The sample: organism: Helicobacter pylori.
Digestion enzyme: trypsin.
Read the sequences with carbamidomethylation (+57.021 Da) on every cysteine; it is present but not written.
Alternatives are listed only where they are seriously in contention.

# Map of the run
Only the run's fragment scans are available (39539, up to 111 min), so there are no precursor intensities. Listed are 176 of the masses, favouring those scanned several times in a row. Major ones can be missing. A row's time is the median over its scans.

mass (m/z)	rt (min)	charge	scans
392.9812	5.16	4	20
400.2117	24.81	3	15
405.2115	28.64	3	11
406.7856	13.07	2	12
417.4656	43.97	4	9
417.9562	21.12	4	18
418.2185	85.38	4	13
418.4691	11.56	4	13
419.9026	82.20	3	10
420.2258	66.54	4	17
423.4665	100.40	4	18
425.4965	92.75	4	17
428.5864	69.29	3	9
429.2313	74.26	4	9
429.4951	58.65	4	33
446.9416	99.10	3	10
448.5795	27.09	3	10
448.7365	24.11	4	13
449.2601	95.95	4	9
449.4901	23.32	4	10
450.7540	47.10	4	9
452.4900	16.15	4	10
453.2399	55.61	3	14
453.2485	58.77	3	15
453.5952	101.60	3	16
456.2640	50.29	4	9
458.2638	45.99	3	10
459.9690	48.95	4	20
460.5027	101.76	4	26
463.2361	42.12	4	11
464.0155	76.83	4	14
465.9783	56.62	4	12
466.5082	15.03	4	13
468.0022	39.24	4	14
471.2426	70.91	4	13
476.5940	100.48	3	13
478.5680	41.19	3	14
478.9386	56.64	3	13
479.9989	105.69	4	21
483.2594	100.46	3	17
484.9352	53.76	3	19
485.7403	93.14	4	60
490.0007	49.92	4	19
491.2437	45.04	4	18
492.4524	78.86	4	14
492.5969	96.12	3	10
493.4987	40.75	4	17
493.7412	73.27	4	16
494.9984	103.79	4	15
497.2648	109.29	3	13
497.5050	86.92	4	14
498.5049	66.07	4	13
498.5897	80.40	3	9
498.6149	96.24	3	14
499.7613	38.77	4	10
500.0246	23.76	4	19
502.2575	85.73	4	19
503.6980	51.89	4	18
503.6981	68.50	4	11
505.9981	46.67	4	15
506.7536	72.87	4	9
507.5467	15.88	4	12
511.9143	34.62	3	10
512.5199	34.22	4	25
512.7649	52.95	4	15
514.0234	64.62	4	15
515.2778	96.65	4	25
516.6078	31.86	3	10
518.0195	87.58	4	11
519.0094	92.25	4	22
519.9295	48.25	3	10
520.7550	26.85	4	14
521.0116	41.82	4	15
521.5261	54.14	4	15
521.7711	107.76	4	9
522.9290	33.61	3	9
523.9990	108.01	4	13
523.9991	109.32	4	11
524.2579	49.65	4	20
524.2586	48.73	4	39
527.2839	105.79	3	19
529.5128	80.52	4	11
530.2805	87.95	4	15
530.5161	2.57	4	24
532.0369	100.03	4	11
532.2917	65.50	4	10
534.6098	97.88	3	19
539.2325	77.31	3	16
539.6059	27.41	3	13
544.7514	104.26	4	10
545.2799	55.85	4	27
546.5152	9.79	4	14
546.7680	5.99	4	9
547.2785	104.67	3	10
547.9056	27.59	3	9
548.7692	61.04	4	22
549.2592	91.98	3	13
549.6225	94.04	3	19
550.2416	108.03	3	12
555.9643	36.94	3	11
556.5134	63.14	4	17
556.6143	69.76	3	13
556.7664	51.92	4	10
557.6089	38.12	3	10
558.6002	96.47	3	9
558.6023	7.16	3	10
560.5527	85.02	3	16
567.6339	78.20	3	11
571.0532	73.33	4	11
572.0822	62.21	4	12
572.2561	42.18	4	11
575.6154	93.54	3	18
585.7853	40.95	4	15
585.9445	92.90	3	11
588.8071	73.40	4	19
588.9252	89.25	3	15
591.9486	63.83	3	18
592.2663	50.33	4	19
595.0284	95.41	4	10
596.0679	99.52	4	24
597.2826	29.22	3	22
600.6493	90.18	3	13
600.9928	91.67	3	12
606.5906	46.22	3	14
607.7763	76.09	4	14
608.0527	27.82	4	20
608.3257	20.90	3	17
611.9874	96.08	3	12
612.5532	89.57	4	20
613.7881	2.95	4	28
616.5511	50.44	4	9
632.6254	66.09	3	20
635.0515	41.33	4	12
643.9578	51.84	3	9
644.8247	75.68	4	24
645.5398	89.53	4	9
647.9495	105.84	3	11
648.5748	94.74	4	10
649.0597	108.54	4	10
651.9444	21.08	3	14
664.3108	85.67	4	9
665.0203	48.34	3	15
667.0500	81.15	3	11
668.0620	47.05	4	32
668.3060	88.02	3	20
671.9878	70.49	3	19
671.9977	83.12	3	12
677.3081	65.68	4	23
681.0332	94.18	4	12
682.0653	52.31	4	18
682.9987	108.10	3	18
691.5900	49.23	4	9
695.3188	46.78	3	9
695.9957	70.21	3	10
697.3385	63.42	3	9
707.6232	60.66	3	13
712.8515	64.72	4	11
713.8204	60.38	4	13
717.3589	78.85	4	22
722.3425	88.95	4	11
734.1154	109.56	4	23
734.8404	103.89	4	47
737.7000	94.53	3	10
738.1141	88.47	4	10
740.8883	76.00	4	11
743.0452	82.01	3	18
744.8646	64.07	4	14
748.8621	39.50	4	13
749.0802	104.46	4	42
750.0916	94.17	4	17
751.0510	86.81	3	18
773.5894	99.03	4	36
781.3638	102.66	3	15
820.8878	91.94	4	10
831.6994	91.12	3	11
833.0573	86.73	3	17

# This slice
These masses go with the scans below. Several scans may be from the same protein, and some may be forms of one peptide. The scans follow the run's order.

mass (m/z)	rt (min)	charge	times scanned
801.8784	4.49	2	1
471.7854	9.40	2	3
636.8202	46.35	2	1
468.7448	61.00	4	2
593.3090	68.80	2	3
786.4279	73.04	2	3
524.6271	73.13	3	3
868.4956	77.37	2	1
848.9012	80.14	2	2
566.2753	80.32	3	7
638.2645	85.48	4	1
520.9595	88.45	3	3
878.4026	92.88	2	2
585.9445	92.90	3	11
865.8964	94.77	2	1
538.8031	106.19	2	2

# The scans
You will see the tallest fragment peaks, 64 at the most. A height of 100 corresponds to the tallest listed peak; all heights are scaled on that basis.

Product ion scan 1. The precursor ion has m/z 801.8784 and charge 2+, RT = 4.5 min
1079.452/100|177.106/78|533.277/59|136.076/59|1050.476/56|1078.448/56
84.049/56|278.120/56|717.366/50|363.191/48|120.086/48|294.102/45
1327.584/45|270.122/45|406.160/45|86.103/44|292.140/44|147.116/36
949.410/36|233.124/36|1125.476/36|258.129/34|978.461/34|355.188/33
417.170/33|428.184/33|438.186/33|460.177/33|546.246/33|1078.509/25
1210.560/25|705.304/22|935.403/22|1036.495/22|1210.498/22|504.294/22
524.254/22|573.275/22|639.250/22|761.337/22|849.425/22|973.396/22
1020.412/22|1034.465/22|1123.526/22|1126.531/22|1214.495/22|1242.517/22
Possible identities:
1. GFSTSSTCEIGLSEK [99%]
Protein: D-lactate dehydrogenase (cytochrome) (HGK51_05840, A0ABD7CDB4)
Annotation:
mz,ion
147.116,y1
177.106,a2
292.140,b3
363.191,y3
533.277,y5
1036.495,y9
1123.526,y10
1210.560,y11
1327.584,b13

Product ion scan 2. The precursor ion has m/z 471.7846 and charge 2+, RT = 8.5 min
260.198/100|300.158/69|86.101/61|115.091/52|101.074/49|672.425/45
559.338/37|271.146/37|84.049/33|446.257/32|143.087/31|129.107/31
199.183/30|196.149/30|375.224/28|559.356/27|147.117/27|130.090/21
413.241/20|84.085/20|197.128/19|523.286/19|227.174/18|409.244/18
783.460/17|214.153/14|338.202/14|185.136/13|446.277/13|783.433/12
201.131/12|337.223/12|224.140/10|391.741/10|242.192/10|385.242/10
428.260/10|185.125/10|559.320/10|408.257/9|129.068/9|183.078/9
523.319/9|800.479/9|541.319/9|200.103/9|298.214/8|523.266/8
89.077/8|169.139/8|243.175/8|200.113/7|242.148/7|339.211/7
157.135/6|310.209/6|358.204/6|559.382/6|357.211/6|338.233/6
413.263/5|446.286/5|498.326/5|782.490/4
Possible identities:
1. AAQILADLK [99%]
Protein: a variant or close relative of D-lactate dehydrogenase (cytochrome) (HGK51_05840, A0ABD7CDB4)
Annotation:
mz,ion
130.090,y1-NH3
143.087,b2
147.117,y1
243.175,y2-NH3
260.198,y2
271.146,b3
298.214,int ILA
300.158,int LAD
357.211,y3-H2O
358.204,y3-NH3
375.224,y3
391.741,y7-H2O²⁺
413.241,int ILAD
428.260,y4-H2O
446.257,y4
541.319,y5-H2O
559.338,y5
672.425,y6
782.490,y7-H2O
783.460,y7-NH3
800.479,y7

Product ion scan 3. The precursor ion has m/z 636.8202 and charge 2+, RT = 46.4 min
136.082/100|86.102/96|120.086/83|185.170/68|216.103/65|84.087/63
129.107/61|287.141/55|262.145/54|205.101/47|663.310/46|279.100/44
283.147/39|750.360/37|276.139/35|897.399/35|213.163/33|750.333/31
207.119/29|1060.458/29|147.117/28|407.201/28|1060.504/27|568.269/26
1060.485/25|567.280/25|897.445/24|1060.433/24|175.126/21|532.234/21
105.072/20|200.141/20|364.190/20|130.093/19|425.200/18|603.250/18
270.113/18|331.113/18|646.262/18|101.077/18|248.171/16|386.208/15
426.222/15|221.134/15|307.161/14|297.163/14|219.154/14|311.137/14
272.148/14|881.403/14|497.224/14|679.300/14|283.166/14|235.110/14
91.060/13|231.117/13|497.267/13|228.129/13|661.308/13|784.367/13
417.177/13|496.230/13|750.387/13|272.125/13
Possible identities:
1. VIYFSTCINR [90%]
Protein: D-lactate dehydrogenase (cytochrome) (HGK51_05840, A0ABD7CDB4)
Annotation:
mz,ion
175.126,y1
185.170,a2
213.163,b2
272.125,y2-NH3
663.310,y5
750.360,y6
897.445,y7
1060.485,y8

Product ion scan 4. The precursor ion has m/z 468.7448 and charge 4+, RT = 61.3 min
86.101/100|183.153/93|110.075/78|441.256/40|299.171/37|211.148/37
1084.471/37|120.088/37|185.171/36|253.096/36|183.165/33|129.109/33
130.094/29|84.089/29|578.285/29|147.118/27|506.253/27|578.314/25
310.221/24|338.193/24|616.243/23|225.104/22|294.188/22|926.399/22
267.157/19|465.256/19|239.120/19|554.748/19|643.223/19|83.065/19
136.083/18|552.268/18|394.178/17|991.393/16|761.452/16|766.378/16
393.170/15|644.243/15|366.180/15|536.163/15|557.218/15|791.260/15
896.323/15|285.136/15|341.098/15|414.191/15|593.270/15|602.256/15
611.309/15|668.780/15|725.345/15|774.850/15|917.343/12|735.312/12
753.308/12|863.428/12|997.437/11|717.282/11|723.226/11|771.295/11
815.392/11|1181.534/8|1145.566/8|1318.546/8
Possible identities:
1. IPIVLDHSACSTHFFK [99%]
Protein: D-lactate dehydrogenase (cytochrome) (HGK51_05840, A0ABD7CDB4)
Annotation:
mz,ion
147.118,y1
183.153,a2
211.148,b2
294.188,y2
366.180,int LDH
441.256,y3
578.314,y4
602.256,y10-H2O²⁺
668.780,y11²⁺
725.345,y12²⁺
766.378,y6
774.850,y13²⁺
863.428,b15²⁺
926.399,y7
997.437,y8
1084.471,y9
1318.546,y11-H2O

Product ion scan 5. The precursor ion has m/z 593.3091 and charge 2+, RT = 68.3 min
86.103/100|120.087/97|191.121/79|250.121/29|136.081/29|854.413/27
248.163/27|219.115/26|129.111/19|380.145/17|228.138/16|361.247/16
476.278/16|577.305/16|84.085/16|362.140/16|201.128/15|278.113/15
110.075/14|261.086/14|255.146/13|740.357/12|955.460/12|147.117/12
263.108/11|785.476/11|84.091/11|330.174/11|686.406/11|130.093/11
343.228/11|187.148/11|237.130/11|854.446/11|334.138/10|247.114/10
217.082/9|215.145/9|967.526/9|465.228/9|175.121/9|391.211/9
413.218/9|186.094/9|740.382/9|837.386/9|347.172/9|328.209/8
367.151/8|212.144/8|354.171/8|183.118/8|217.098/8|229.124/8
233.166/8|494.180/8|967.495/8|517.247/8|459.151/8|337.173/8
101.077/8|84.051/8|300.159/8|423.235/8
Possible identities:
1. AFINYTDLTK [99%]
Protein: D-lactate dehydrogenase (cytochrome) (HGK51_05840, A0ABD7CDB4)
Annotation:
mz,ion
147.117,y1
191.121,a2
219.115,b2
248.163,y2
343.228,y3-H2O
361.247,y3
362.140,int YTD-H2O
380.145,int YTD
476.278,y4
577.305,y5
740.382,y6
837.386,y7-NH3
854.413,y7
967.495,y8

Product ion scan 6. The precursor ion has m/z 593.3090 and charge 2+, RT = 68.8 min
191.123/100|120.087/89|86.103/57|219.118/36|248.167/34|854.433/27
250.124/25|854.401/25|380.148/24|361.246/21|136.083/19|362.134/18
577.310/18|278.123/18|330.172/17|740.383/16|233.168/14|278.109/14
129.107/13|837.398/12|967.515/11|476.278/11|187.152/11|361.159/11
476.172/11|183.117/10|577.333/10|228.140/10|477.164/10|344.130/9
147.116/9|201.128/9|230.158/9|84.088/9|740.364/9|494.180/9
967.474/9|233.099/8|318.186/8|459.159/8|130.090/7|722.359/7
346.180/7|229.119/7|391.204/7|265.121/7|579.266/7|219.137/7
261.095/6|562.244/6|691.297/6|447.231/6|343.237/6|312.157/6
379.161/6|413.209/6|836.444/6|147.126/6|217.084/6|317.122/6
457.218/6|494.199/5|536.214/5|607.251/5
Same precursor as scan 5 and at about the same time. The peaks in common include scan 5's b2, y1, y2, y3, y4, y5, y6 and y8.
Possible identities:
1. AFINYTDLTK [99%]
Protein: D-lactate dehydrogenase (cytochrome) (HGK51_05840, A0ABD7CDB4)
Annotation:
mz,ion
130.090,y1-NH3
147.116,y1
191.123,a2
219.118,b2
230.158,y2-H2O
248.167,y2
312.157,int TDL-H2O
330.172,int TDL
343.237,y3-H2O
361.159,int NYT-H2O
361.246,y3
362.134,int YTD-H2O
379.161,int NYT
380.148,int YTD
391.204,int INY
476.278,y4
494.199,int NYTD
577.310,y5
722.359,y6-H2O
740.383,y6
836.444,y7-H2O
837.398,y7-NH3
854.433,y7
967.515,y8

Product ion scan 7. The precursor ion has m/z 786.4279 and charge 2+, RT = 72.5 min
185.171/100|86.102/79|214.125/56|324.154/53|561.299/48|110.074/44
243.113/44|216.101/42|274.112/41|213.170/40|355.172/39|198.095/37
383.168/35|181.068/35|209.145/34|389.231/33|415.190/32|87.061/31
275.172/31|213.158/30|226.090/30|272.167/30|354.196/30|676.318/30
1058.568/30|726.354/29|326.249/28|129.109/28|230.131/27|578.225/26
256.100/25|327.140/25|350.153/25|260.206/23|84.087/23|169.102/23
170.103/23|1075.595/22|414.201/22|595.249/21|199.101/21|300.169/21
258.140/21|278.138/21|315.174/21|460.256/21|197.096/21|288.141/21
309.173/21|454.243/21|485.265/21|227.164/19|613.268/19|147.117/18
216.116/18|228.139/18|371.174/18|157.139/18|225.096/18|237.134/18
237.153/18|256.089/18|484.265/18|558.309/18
Possible identities:
1. VILADGTLLDTANQK [99%]
Protein: D-lactate dehydrogenase (cytochrome) (HGK51_05840, A0ABD7CDB4)
Annotation:
mz,ion
147.117,y1
185.171,a2
213.158,b2
258.140,y2-NH3
275.172,y2
326.249,b3
460.256,y4
561.299,y5
676.318,y6

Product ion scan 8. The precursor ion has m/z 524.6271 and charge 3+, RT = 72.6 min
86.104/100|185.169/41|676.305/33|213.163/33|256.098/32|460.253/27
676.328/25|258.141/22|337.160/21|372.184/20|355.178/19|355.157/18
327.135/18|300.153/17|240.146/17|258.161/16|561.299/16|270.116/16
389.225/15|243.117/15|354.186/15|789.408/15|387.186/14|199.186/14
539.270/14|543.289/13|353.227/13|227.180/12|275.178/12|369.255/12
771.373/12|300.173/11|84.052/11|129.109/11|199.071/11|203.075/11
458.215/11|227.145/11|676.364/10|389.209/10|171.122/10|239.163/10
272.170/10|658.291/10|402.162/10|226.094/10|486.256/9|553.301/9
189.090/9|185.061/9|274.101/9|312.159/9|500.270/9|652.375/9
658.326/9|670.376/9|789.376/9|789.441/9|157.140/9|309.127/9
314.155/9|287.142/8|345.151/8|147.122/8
Same neutral mass as scan 7, in a different charge state and at about the same time. The peaks in common include scan 7's b2, y4, y5 and y6.
Possible identities:
1. VILADGTLLDTANQK [99%]
Protein: D-lactate dehydrogenase (cytochrome) (HGK51_05840, A0ABD7CDB4)
Annotation:
mz,ion
185.169,a2
213.163,b2
258.141,y2-NH3
274.101,int DGT
300.153,int LAD
372.184,y3-NH3
387.186,int DGTL
389.209,y3
402.162,int DTAN
460.253,y4
543.289,y5-H2O
561.299,y5
652.375,b7-H2O
658.326,y6-H2O
670.376,b7
676.328,y6
789.408,y7

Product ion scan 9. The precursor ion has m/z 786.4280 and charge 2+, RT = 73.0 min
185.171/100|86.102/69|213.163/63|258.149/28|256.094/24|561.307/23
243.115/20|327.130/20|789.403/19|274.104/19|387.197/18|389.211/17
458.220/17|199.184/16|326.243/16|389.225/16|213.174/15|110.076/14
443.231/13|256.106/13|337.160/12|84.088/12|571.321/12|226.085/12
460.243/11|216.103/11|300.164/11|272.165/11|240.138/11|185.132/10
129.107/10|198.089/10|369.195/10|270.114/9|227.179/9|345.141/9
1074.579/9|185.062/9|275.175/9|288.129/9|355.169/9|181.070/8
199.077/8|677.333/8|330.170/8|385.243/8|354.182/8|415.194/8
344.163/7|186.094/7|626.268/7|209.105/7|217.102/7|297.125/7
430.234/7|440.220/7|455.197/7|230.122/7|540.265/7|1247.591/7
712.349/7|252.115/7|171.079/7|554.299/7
The same precursor as scan 7. Shared peaks include that scan's b2, b3, y2 and y5.
Possible identities:
1. VILADGTLLDTANQK [99%]
Protein: D-lactate dehydrogenase (cytochrome) (HGK51_05840, A0ABD7CDB4)
Annotation:
mz,ion
185.171,a2
213.163,b2
256.094,int DGT-H2O
258.149,y2-NH3
272.165,int GTL
274.104,int DGT
275.175,y2
326.243,b3
330.170,int LDT
345.141,int ADGT
385.243,int GTLL
389.211,y3
415.194,int TANQ
443.231,y4-NH3
460.243,y4
561.307,y5
789.403,y7

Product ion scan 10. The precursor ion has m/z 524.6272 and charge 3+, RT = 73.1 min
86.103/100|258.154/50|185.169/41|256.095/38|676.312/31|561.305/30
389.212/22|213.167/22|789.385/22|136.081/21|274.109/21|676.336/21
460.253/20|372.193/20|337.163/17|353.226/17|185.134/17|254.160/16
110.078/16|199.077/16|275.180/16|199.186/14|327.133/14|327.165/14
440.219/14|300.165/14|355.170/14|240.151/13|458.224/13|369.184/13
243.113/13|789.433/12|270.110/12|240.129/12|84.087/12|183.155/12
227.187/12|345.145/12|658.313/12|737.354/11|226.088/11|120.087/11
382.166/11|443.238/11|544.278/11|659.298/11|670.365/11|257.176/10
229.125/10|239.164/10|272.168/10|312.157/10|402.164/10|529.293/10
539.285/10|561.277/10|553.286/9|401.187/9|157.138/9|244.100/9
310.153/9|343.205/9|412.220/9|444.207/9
Same precursor as scan 8. Recurring here: scan 8's b2, b7, y3, y4, y5 and y6.
Possible identities:
1. VILADGTLLDTANQK [99%]
Protein: D-lactate dehydrogenase (cytochrome) (HGK51_05840, A0ABD7CDB4)
Annotation:
mz,ion
185.169,a2
213.167,b2
244.100,int ADG
256.095,int DGT-H2O
258.154,y2-NH3
272.168,int GTL
274.109,int DGT
275.180,y2
300.165,int LAD
345.145,int ADGT
372.193,y3-NH3
389.212,y3
402.164,int DTAN
443.238,y4-NH3
460.253,y4
544.278,y5-NH3
561.305,y5
658.313,y6-H2O
659.298,y6-NH3
670.365,b7
676.336,y6
789.433,y7

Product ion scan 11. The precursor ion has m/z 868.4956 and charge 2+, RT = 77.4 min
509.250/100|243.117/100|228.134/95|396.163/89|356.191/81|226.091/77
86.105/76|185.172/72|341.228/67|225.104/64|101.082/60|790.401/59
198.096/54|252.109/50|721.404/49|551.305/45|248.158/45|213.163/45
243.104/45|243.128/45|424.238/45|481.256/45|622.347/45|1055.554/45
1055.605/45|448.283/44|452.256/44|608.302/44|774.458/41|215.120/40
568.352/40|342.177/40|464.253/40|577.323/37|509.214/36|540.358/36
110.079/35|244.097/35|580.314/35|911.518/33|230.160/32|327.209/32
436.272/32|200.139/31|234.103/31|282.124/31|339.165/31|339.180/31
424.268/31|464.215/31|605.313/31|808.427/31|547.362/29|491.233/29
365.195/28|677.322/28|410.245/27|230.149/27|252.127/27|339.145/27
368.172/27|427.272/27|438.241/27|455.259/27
Possible identities:
1. LVQNLIGSHNLVSLTK [99%]
Protein: D-lactate dehydrogenase (cytochrome) (HGK51_05840, A0ABD7CDB4)
Annotation:
mz,ion
185.172,a2
213.163,b2
230.149,y2-H2O
248.158,y2
282.124,int GSH
327.209,int NLV
339.145,int SHN
341.228,b3
342.177,int VQN
365.195,int HNL
396.163,int GSHN
427.272,a4
438.241,b4-NH3
448.283,y4
455.259,b4
540.358,a5
547.362,y5
551.305,b5-NH3
568.352,b5
721.404,b7-NH3
774.458,y7
808.427,b8-NH3
911.518,y8
1055.605,y10

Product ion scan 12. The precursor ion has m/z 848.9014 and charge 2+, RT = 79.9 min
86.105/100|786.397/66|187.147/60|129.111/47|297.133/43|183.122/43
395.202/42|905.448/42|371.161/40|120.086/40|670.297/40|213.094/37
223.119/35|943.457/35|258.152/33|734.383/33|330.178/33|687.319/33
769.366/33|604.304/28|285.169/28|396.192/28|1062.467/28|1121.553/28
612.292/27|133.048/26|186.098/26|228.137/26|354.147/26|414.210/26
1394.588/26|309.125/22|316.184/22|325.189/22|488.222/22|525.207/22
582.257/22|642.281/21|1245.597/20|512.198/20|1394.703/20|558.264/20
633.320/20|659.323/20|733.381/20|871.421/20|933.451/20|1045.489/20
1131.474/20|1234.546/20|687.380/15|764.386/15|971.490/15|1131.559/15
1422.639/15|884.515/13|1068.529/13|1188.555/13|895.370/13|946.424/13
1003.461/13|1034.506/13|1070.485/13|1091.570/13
Possible identities:
1. RCIQEVFESLCQK [99%]
Protein: D-lactate dehydrogenase (cytochrome) (HGK51_05840, A0ABD7CDB4)
Annotation:
mz,ion
129.111,a1
258.152,y2-NH3
558.264,b4
659.323,a5
670.297,b5-NH3
687.319,b5
764.386,y6
769.366,b6-NH3
786.397,b6
905.448,a7
933.451,b7
1034.506,a8
1045.489,b8-NH3
1062.467,b8
1121.553,y9-H2O
1131.559,b9-H2O
1245.597,b10-NH3
1422.639,b11

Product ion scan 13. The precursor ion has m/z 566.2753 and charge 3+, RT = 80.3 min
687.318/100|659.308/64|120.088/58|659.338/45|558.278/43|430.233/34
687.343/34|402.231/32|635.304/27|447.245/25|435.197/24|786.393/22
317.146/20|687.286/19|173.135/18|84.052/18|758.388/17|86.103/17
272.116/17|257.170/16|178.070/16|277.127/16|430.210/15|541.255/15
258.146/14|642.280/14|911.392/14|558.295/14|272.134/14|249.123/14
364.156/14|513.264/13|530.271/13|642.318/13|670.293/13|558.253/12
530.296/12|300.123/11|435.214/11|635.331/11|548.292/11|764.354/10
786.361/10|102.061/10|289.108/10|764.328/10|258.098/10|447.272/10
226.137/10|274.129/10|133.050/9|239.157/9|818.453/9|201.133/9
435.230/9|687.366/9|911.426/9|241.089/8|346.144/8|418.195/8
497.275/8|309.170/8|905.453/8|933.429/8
The same neutral mass as scan 12, at another charge and at about the same time. Recurring here: that scan's b4, b5 and b6.
Possible identities:
1. RCIQEVFESLCQK [99%]
Protein: D-lactate dehydrogenase (cytochrome) (HGK51_05840, A0ABD7CDB4)
Annotation:
mz,ion
258.146,y2-NH3
300.123,b2-NH3
317.146,b2
402.231,a3
430.233,b3
435.197,y3
530.271,y4-H2O
541.255,b4-NH3
548.292,y4
558.278,b4
635.331,y5
670.293,b5-NH3
687.318,b5
758.388,a6
764.354,y6
786.393,b6
905.453,a7
911.426,y7
933.429,b7

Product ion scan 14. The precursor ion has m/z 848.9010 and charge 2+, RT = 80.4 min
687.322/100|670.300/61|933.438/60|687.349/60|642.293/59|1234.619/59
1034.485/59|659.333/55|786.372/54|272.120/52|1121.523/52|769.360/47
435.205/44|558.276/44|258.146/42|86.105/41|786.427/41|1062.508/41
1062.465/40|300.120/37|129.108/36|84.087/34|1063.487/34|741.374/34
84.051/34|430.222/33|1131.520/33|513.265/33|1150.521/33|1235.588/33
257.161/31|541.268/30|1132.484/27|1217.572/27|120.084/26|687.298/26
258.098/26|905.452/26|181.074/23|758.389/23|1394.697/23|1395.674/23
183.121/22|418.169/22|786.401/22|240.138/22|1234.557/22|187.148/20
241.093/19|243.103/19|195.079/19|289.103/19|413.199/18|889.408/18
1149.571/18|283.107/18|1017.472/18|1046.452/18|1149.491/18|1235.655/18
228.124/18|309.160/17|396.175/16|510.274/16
Same precursor as scan 12 and at about the same time. Shared peaks include that scan's b4, b5, b6 and b7.
Possible identities:
1. RCIQEVFESLCQK [99%]
Protein: D-lactate dehydrogenase (cytochrome) (HGK51_05840, A0ABD7CDB4)
Annotation:
mz,ion
129.108,a1
257.161,y2-H2O
258.146,y2-NH3
300.120,b2-NH3
413.199,b3-NH3
418.169,y3-NH3
430.222,b3
435.205,y3
541.268,b4-NH3
558.276,b4
659.333,a5
670.300,b5-NH3
687.322,b5
758.389,a6
769.360,b6-NH3
786.401,b6
933.438,b7
1062.508,b8
1121.523,y9-H2O
1131.520,b9-H2O
1132.484,b9-NH3
1149.571,b9

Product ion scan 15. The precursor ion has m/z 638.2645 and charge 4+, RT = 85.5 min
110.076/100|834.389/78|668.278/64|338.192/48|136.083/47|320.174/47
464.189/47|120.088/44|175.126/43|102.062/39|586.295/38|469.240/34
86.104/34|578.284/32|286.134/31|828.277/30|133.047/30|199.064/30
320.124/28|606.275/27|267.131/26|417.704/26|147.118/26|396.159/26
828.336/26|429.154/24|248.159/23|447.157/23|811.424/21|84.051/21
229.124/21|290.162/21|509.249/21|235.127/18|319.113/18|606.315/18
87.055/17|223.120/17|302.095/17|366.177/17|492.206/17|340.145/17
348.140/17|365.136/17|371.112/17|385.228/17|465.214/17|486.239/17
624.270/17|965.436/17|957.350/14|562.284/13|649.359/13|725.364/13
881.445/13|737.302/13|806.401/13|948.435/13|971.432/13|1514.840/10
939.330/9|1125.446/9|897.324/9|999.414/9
Possible identities:
1. SIHPIEEHLDMCMECGFCER [90%]
Protein: D-lactate dehydrogenase (cytochrome) (HGK51_05840, A0ABD7CDB4)
Annotation:
mz,ion
175.126,y1
320.174,b3-H2O
338.192,b3
366.177,int HLD
396.159,int EEH
447.157,y3-NH3
464.189,y3
586.295,b10²⁺
668.278,y5
806.401,b7
828.336,y6
939.330,y7-H2O
957.350,y7

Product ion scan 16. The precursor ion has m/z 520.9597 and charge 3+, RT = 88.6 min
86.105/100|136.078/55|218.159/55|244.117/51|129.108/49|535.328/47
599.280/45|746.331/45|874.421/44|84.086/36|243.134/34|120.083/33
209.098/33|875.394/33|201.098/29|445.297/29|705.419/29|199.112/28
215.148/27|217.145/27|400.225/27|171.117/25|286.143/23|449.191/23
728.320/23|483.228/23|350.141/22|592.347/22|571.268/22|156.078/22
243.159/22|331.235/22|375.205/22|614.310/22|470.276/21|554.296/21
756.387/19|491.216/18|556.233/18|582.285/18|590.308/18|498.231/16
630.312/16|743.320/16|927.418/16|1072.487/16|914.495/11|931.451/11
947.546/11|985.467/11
Possible identities:
1. LENKEELLFNLAK [90%]
Protein: D-lactate dehydrogenase (cytochrome) (HGK51_05840, A0ABD7CDB4)
Annotation:
mz,ion
120.083,imm(F)
243.134,b2
331.235,y3
592.347,y5
614.310,b5
705.419,y6
947.546,y8

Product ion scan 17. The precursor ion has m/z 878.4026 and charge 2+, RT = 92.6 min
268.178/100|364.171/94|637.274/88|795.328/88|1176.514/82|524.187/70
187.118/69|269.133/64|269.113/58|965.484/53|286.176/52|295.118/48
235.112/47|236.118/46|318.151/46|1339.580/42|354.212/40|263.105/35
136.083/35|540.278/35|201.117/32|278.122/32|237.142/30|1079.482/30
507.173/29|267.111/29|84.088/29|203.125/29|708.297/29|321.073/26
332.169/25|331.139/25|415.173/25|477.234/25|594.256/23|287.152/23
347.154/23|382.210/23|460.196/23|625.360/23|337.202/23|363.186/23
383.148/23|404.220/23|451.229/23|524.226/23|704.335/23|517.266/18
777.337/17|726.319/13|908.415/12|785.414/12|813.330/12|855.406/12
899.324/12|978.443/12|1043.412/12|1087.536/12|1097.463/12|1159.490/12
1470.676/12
Possible identities:
1. VSVMYPNGLSALCCGK [99%]
Protein: a variant or close relative of D-lactate dehydrogenase (cytochrome) (HGK51_05840, A0ABD7CDB4)
Annotation:
mz,ion
286.176,b3
364.171,y3
507.173,y4-NH3
524.187,y4
637.274,y5
708.297,y6
777.337,y7-H2O
795.328,y7
908.415,y8
965.484,y9
1079.482,y10
1159.490,y11-NH3
1176.514,y11
1339.580,y12
1470.676,y13

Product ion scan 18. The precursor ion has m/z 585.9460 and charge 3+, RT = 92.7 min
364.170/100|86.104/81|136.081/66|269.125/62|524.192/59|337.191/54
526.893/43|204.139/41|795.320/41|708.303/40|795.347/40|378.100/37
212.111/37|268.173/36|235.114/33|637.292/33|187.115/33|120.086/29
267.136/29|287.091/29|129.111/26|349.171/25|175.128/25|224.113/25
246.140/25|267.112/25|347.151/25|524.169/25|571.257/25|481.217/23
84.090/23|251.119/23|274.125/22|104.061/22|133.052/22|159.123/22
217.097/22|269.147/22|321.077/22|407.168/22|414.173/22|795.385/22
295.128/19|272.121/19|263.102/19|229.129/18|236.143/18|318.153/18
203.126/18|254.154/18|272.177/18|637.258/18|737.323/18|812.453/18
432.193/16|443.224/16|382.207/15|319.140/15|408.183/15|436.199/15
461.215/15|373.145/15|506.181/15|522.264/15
Same neutral mass as scan 17, at another charge and at about the same time. Shared peaks include that scan's y3, y4, y6 and y7.
Possible identities:
1. VSVMYPNGLSALCCGK [90%]
Protein: a variant or close relative of D-lactate dehydrogenase (cytochrome) (HGK51_05840, A0ABD7CDB4)
Annotation:
mz,ion
187.115,b2
204.139,y2
268.173,b3-H2O
269.125,int PNG
318.153,int SVM
319.140,y5²⁺
347.151,y3-NH3
364.170,y3
382.207,int PNGL
432.193,int YPNG
481.217,int SVMY
506.181,y4-H2O
524.192,y4
637.292,y5
708.303,y6
795.347,y7

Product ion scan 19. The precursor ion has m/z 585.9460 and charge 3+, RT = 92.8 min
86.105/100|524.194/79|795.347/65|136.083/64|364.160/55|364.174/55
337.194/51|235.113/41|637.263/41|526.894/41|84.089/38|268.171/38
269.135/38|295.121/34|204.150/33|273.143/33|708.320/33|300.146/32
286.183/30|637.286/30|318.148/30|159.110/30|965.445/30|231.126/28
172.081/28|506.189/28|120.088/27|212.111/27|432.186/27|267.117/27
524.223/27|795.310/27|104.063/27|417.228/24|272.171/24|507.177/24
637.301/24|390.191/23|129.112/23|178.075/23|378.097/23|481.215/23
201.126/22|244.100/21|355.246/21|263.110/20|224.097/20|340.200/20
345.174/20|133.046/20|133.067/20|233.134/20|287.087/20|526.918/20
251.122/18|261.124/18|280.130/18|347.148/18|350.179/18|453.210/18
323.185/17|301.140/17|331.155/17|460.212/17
The same precursor as scan 18 and at about the same time. Shared peaks include scan 18's y3, y4, y5 and y7.
Possible identities:
1. VSVMYPNGLSALCCGK [99%]
Protein: a variant or close relative of D-lactate dehydrogenase (cytochrome) (HGK51_05840, A0ABD7CDB4)
Annotation:
mz,ion
133.046,imm(C(cam))
159.110,a2
268.171,b3-H2O
286.183,b3
318.148,int SVM
347.148,y3-NH3
364.160,y3
378.097,int CCG
417.228,b4
432.186,int YPNG
481.215,int SVMY
506.189,y4-H2O
507.177,y4-NH3
524.194,y4
637.286,y5
708.320,y6
795.347,y7
965.445,y9

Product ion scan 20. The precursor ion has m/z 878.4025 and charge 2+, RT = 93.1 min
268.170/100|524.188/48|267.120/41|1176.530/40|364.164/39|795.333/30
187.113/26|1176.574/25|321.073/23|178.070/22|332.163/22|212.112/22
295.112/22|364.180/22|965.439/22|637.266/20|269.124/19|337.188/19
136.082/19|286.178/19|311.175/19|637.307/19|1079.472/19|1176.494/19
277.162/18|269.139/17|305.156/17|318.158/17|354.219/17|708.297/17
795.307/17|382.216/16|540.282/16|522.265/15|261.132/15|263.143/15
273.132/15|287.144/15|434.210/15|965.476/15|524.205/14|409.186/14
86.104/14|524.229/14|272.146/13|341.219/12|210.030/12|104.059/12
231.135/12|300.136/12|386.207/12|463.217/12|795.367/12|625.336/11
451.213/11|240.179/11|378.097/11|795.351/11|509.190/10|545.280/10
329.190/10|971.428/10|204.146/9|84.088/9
The same precursor as scan 17. Recurring here: scan 17's b3, y3, y4, y5, y6, y10 and y11.
Possible identities:
1. VSVMYPNGLSALCCGK [99%]
Protein: a variant or close relative of D-lactate dehydrogenase (cytochrome) (HGK51_05840, A0ABD7CDB4)
Annotation:
mz,ion
187.113,b2
268.170,b3-H2O
269.124,int PNG
286.178,b3
364.164,y3
524.188,y4
637.266,y5
708.297,y6
795.351,y7
965.439,y9
1079.472,y10
1176.530,y11

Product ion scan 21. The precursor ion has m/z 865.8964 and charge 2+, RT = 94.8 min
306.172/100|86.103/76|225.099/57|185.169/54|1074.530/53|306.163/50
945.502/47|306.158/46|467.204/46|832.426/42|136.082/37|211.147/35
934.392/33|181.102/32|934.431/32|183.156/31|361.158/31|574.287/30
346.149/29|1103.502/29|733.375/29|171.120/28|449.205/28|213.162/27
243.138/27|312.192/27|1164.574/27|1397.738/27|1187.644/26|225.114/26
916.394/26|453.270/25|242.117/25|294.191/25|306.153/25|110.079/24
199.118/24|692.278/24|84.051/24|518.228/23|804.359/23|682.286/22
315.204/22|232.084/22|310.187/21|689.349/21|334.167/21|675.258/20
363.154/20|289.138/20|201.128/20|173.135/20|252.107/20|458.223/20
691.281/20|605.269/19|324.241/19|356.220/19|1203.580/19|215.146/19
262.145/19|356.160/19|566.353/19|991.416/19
Possible identities:
1. IVATSLDDSFGESFDK [75%]
2. something else [25%]
Protein: tRNA N6-adenosine threonylcarbamoyltransferase (gcp, A0A377IT86), if the peptide is right
Annotation:
mz,ion
185.169,a2
213.162,b2
262.145,y2
682.286,y6
916.394,y8

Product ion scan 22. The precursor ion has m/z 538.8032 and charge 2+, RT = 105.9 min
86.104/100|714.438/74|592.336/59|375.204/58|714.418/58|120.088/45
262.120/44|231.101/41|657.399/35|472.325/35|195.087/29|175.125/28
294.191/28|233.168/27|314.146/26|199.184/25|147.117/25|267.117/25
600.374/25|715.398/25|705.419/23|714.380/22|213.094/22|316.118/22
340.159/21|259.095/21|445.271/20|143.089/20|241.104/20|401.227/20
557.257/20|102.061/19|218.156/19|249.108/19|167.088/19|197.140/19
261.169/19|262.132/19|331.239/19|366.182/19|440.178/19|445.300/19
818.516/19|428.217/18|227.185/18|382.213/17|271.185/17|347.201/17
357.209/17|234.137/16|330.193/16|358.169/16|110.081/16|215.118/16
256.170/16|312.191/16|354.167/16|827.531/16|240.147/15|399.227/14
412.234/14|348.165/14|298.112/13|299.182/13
Relative to scan 16, this peptide measures about 484.27 Da lighter. Recurring here: that scan's y3, y5 and y6.
Possible identities:
1. EELLFNLAK [99%]
Protein: D-lactate dehydrogenase (cytochrome) (HGK51_05840, A0ABD7CDB4)
Annotation:
mz,ion
147.117,y1
218.156,y2
231.101,a2
259.095,b2
331.239,y3
354.167,b3-H2O
445.271,y4
592.336,y5
705.419,y6
818.516,y7

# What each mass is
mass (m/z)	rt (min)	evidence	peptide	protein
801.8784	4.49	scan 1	GFSTSSTCEIGLSEK	D-lactate dehydrogenase (cytochrome) (A0ABD7CDB4)
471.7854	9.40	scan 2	AAQILADLK	a variant or close relative of D-lactate dehydrogenase (cytochrome) (A0ABD7CDB4)
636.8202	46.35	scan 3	VIYFSTCINR	D-lactate dehydrogenase (cytochrome) (A0ABD7CDB4)
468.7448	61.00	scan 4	IPIVLDHSACSTHFFK	D-lactate dehydrogenase (cytochrome) (A0ABD7CDB4)
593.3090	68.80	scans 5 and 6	AFINYTDLTK	D-lactate dehydrogenase (cytochrome) (A0ABD7CDB4)
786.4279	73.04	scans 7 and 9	VILADGTLLDTANQK	D-lactate dehydrogenase (cytochrome) (A0ABD7CDB4)
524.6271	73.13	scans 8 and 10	VILADGTLLDTANQK	D-lactate dehydrogenase (cytochrome) (A0ABD7CDB4)
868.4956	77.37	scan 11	LVQNLIGSHNLVSLTK	D-lactate dehydrogenase (cytochrome) (A0ABD7CDB4)
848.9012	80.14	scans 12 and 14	RCIQEVFESLCQK	D-lactate dehydrogenase (cytochrome) (A0ABD7CDB4)
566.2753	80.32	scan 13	RCIQEVFESLCQK	D-lactate dehydrogenase (cytochrome) (A0ABD7CDB4)
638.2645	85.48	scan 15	SIHPIEEHLDMCMECGFCER	D-lactate dehydrogenase (cytochrome) (A0ABD7CDB4)
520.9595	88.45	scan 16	LENKEELLFNLAK	D-lactate dehydrogenase (cytochrome) (A0ABD7CDB4)
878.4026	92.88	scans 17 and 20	VSVMYPNGLSALCCGK	a variant or close relative of D-lactate dehydrogenase (cytochrome) (A0ABD7CDB4)
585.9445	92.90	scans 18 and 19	VSVMYPNGLSALCCGK	a variant or close relative of D-lactate dehydrogenase (cytochrome) (A0ABD7CDB4)
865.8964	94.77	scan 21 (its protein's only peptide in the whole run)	IVATSLDDSFGESFDK (uncertain)	gcp, if the peptide is right (rests on one peptide)
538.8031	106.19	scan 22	EELLFNLAK	D-lactate dehydrogenase (cytochrome) (A0ABD7CDB4)

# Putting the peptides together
- Scans 1, 2, 3, 4, 5, 6, 7, 8, 9, 10, 11, 12, 13, 14, 15, 16, 17, 18, 19, 20 and 22: 12 peptides of D-lactate dehydrogenase (cytochrome) (HGK51_05840, A0ABD7CDB4) or of its close relatives.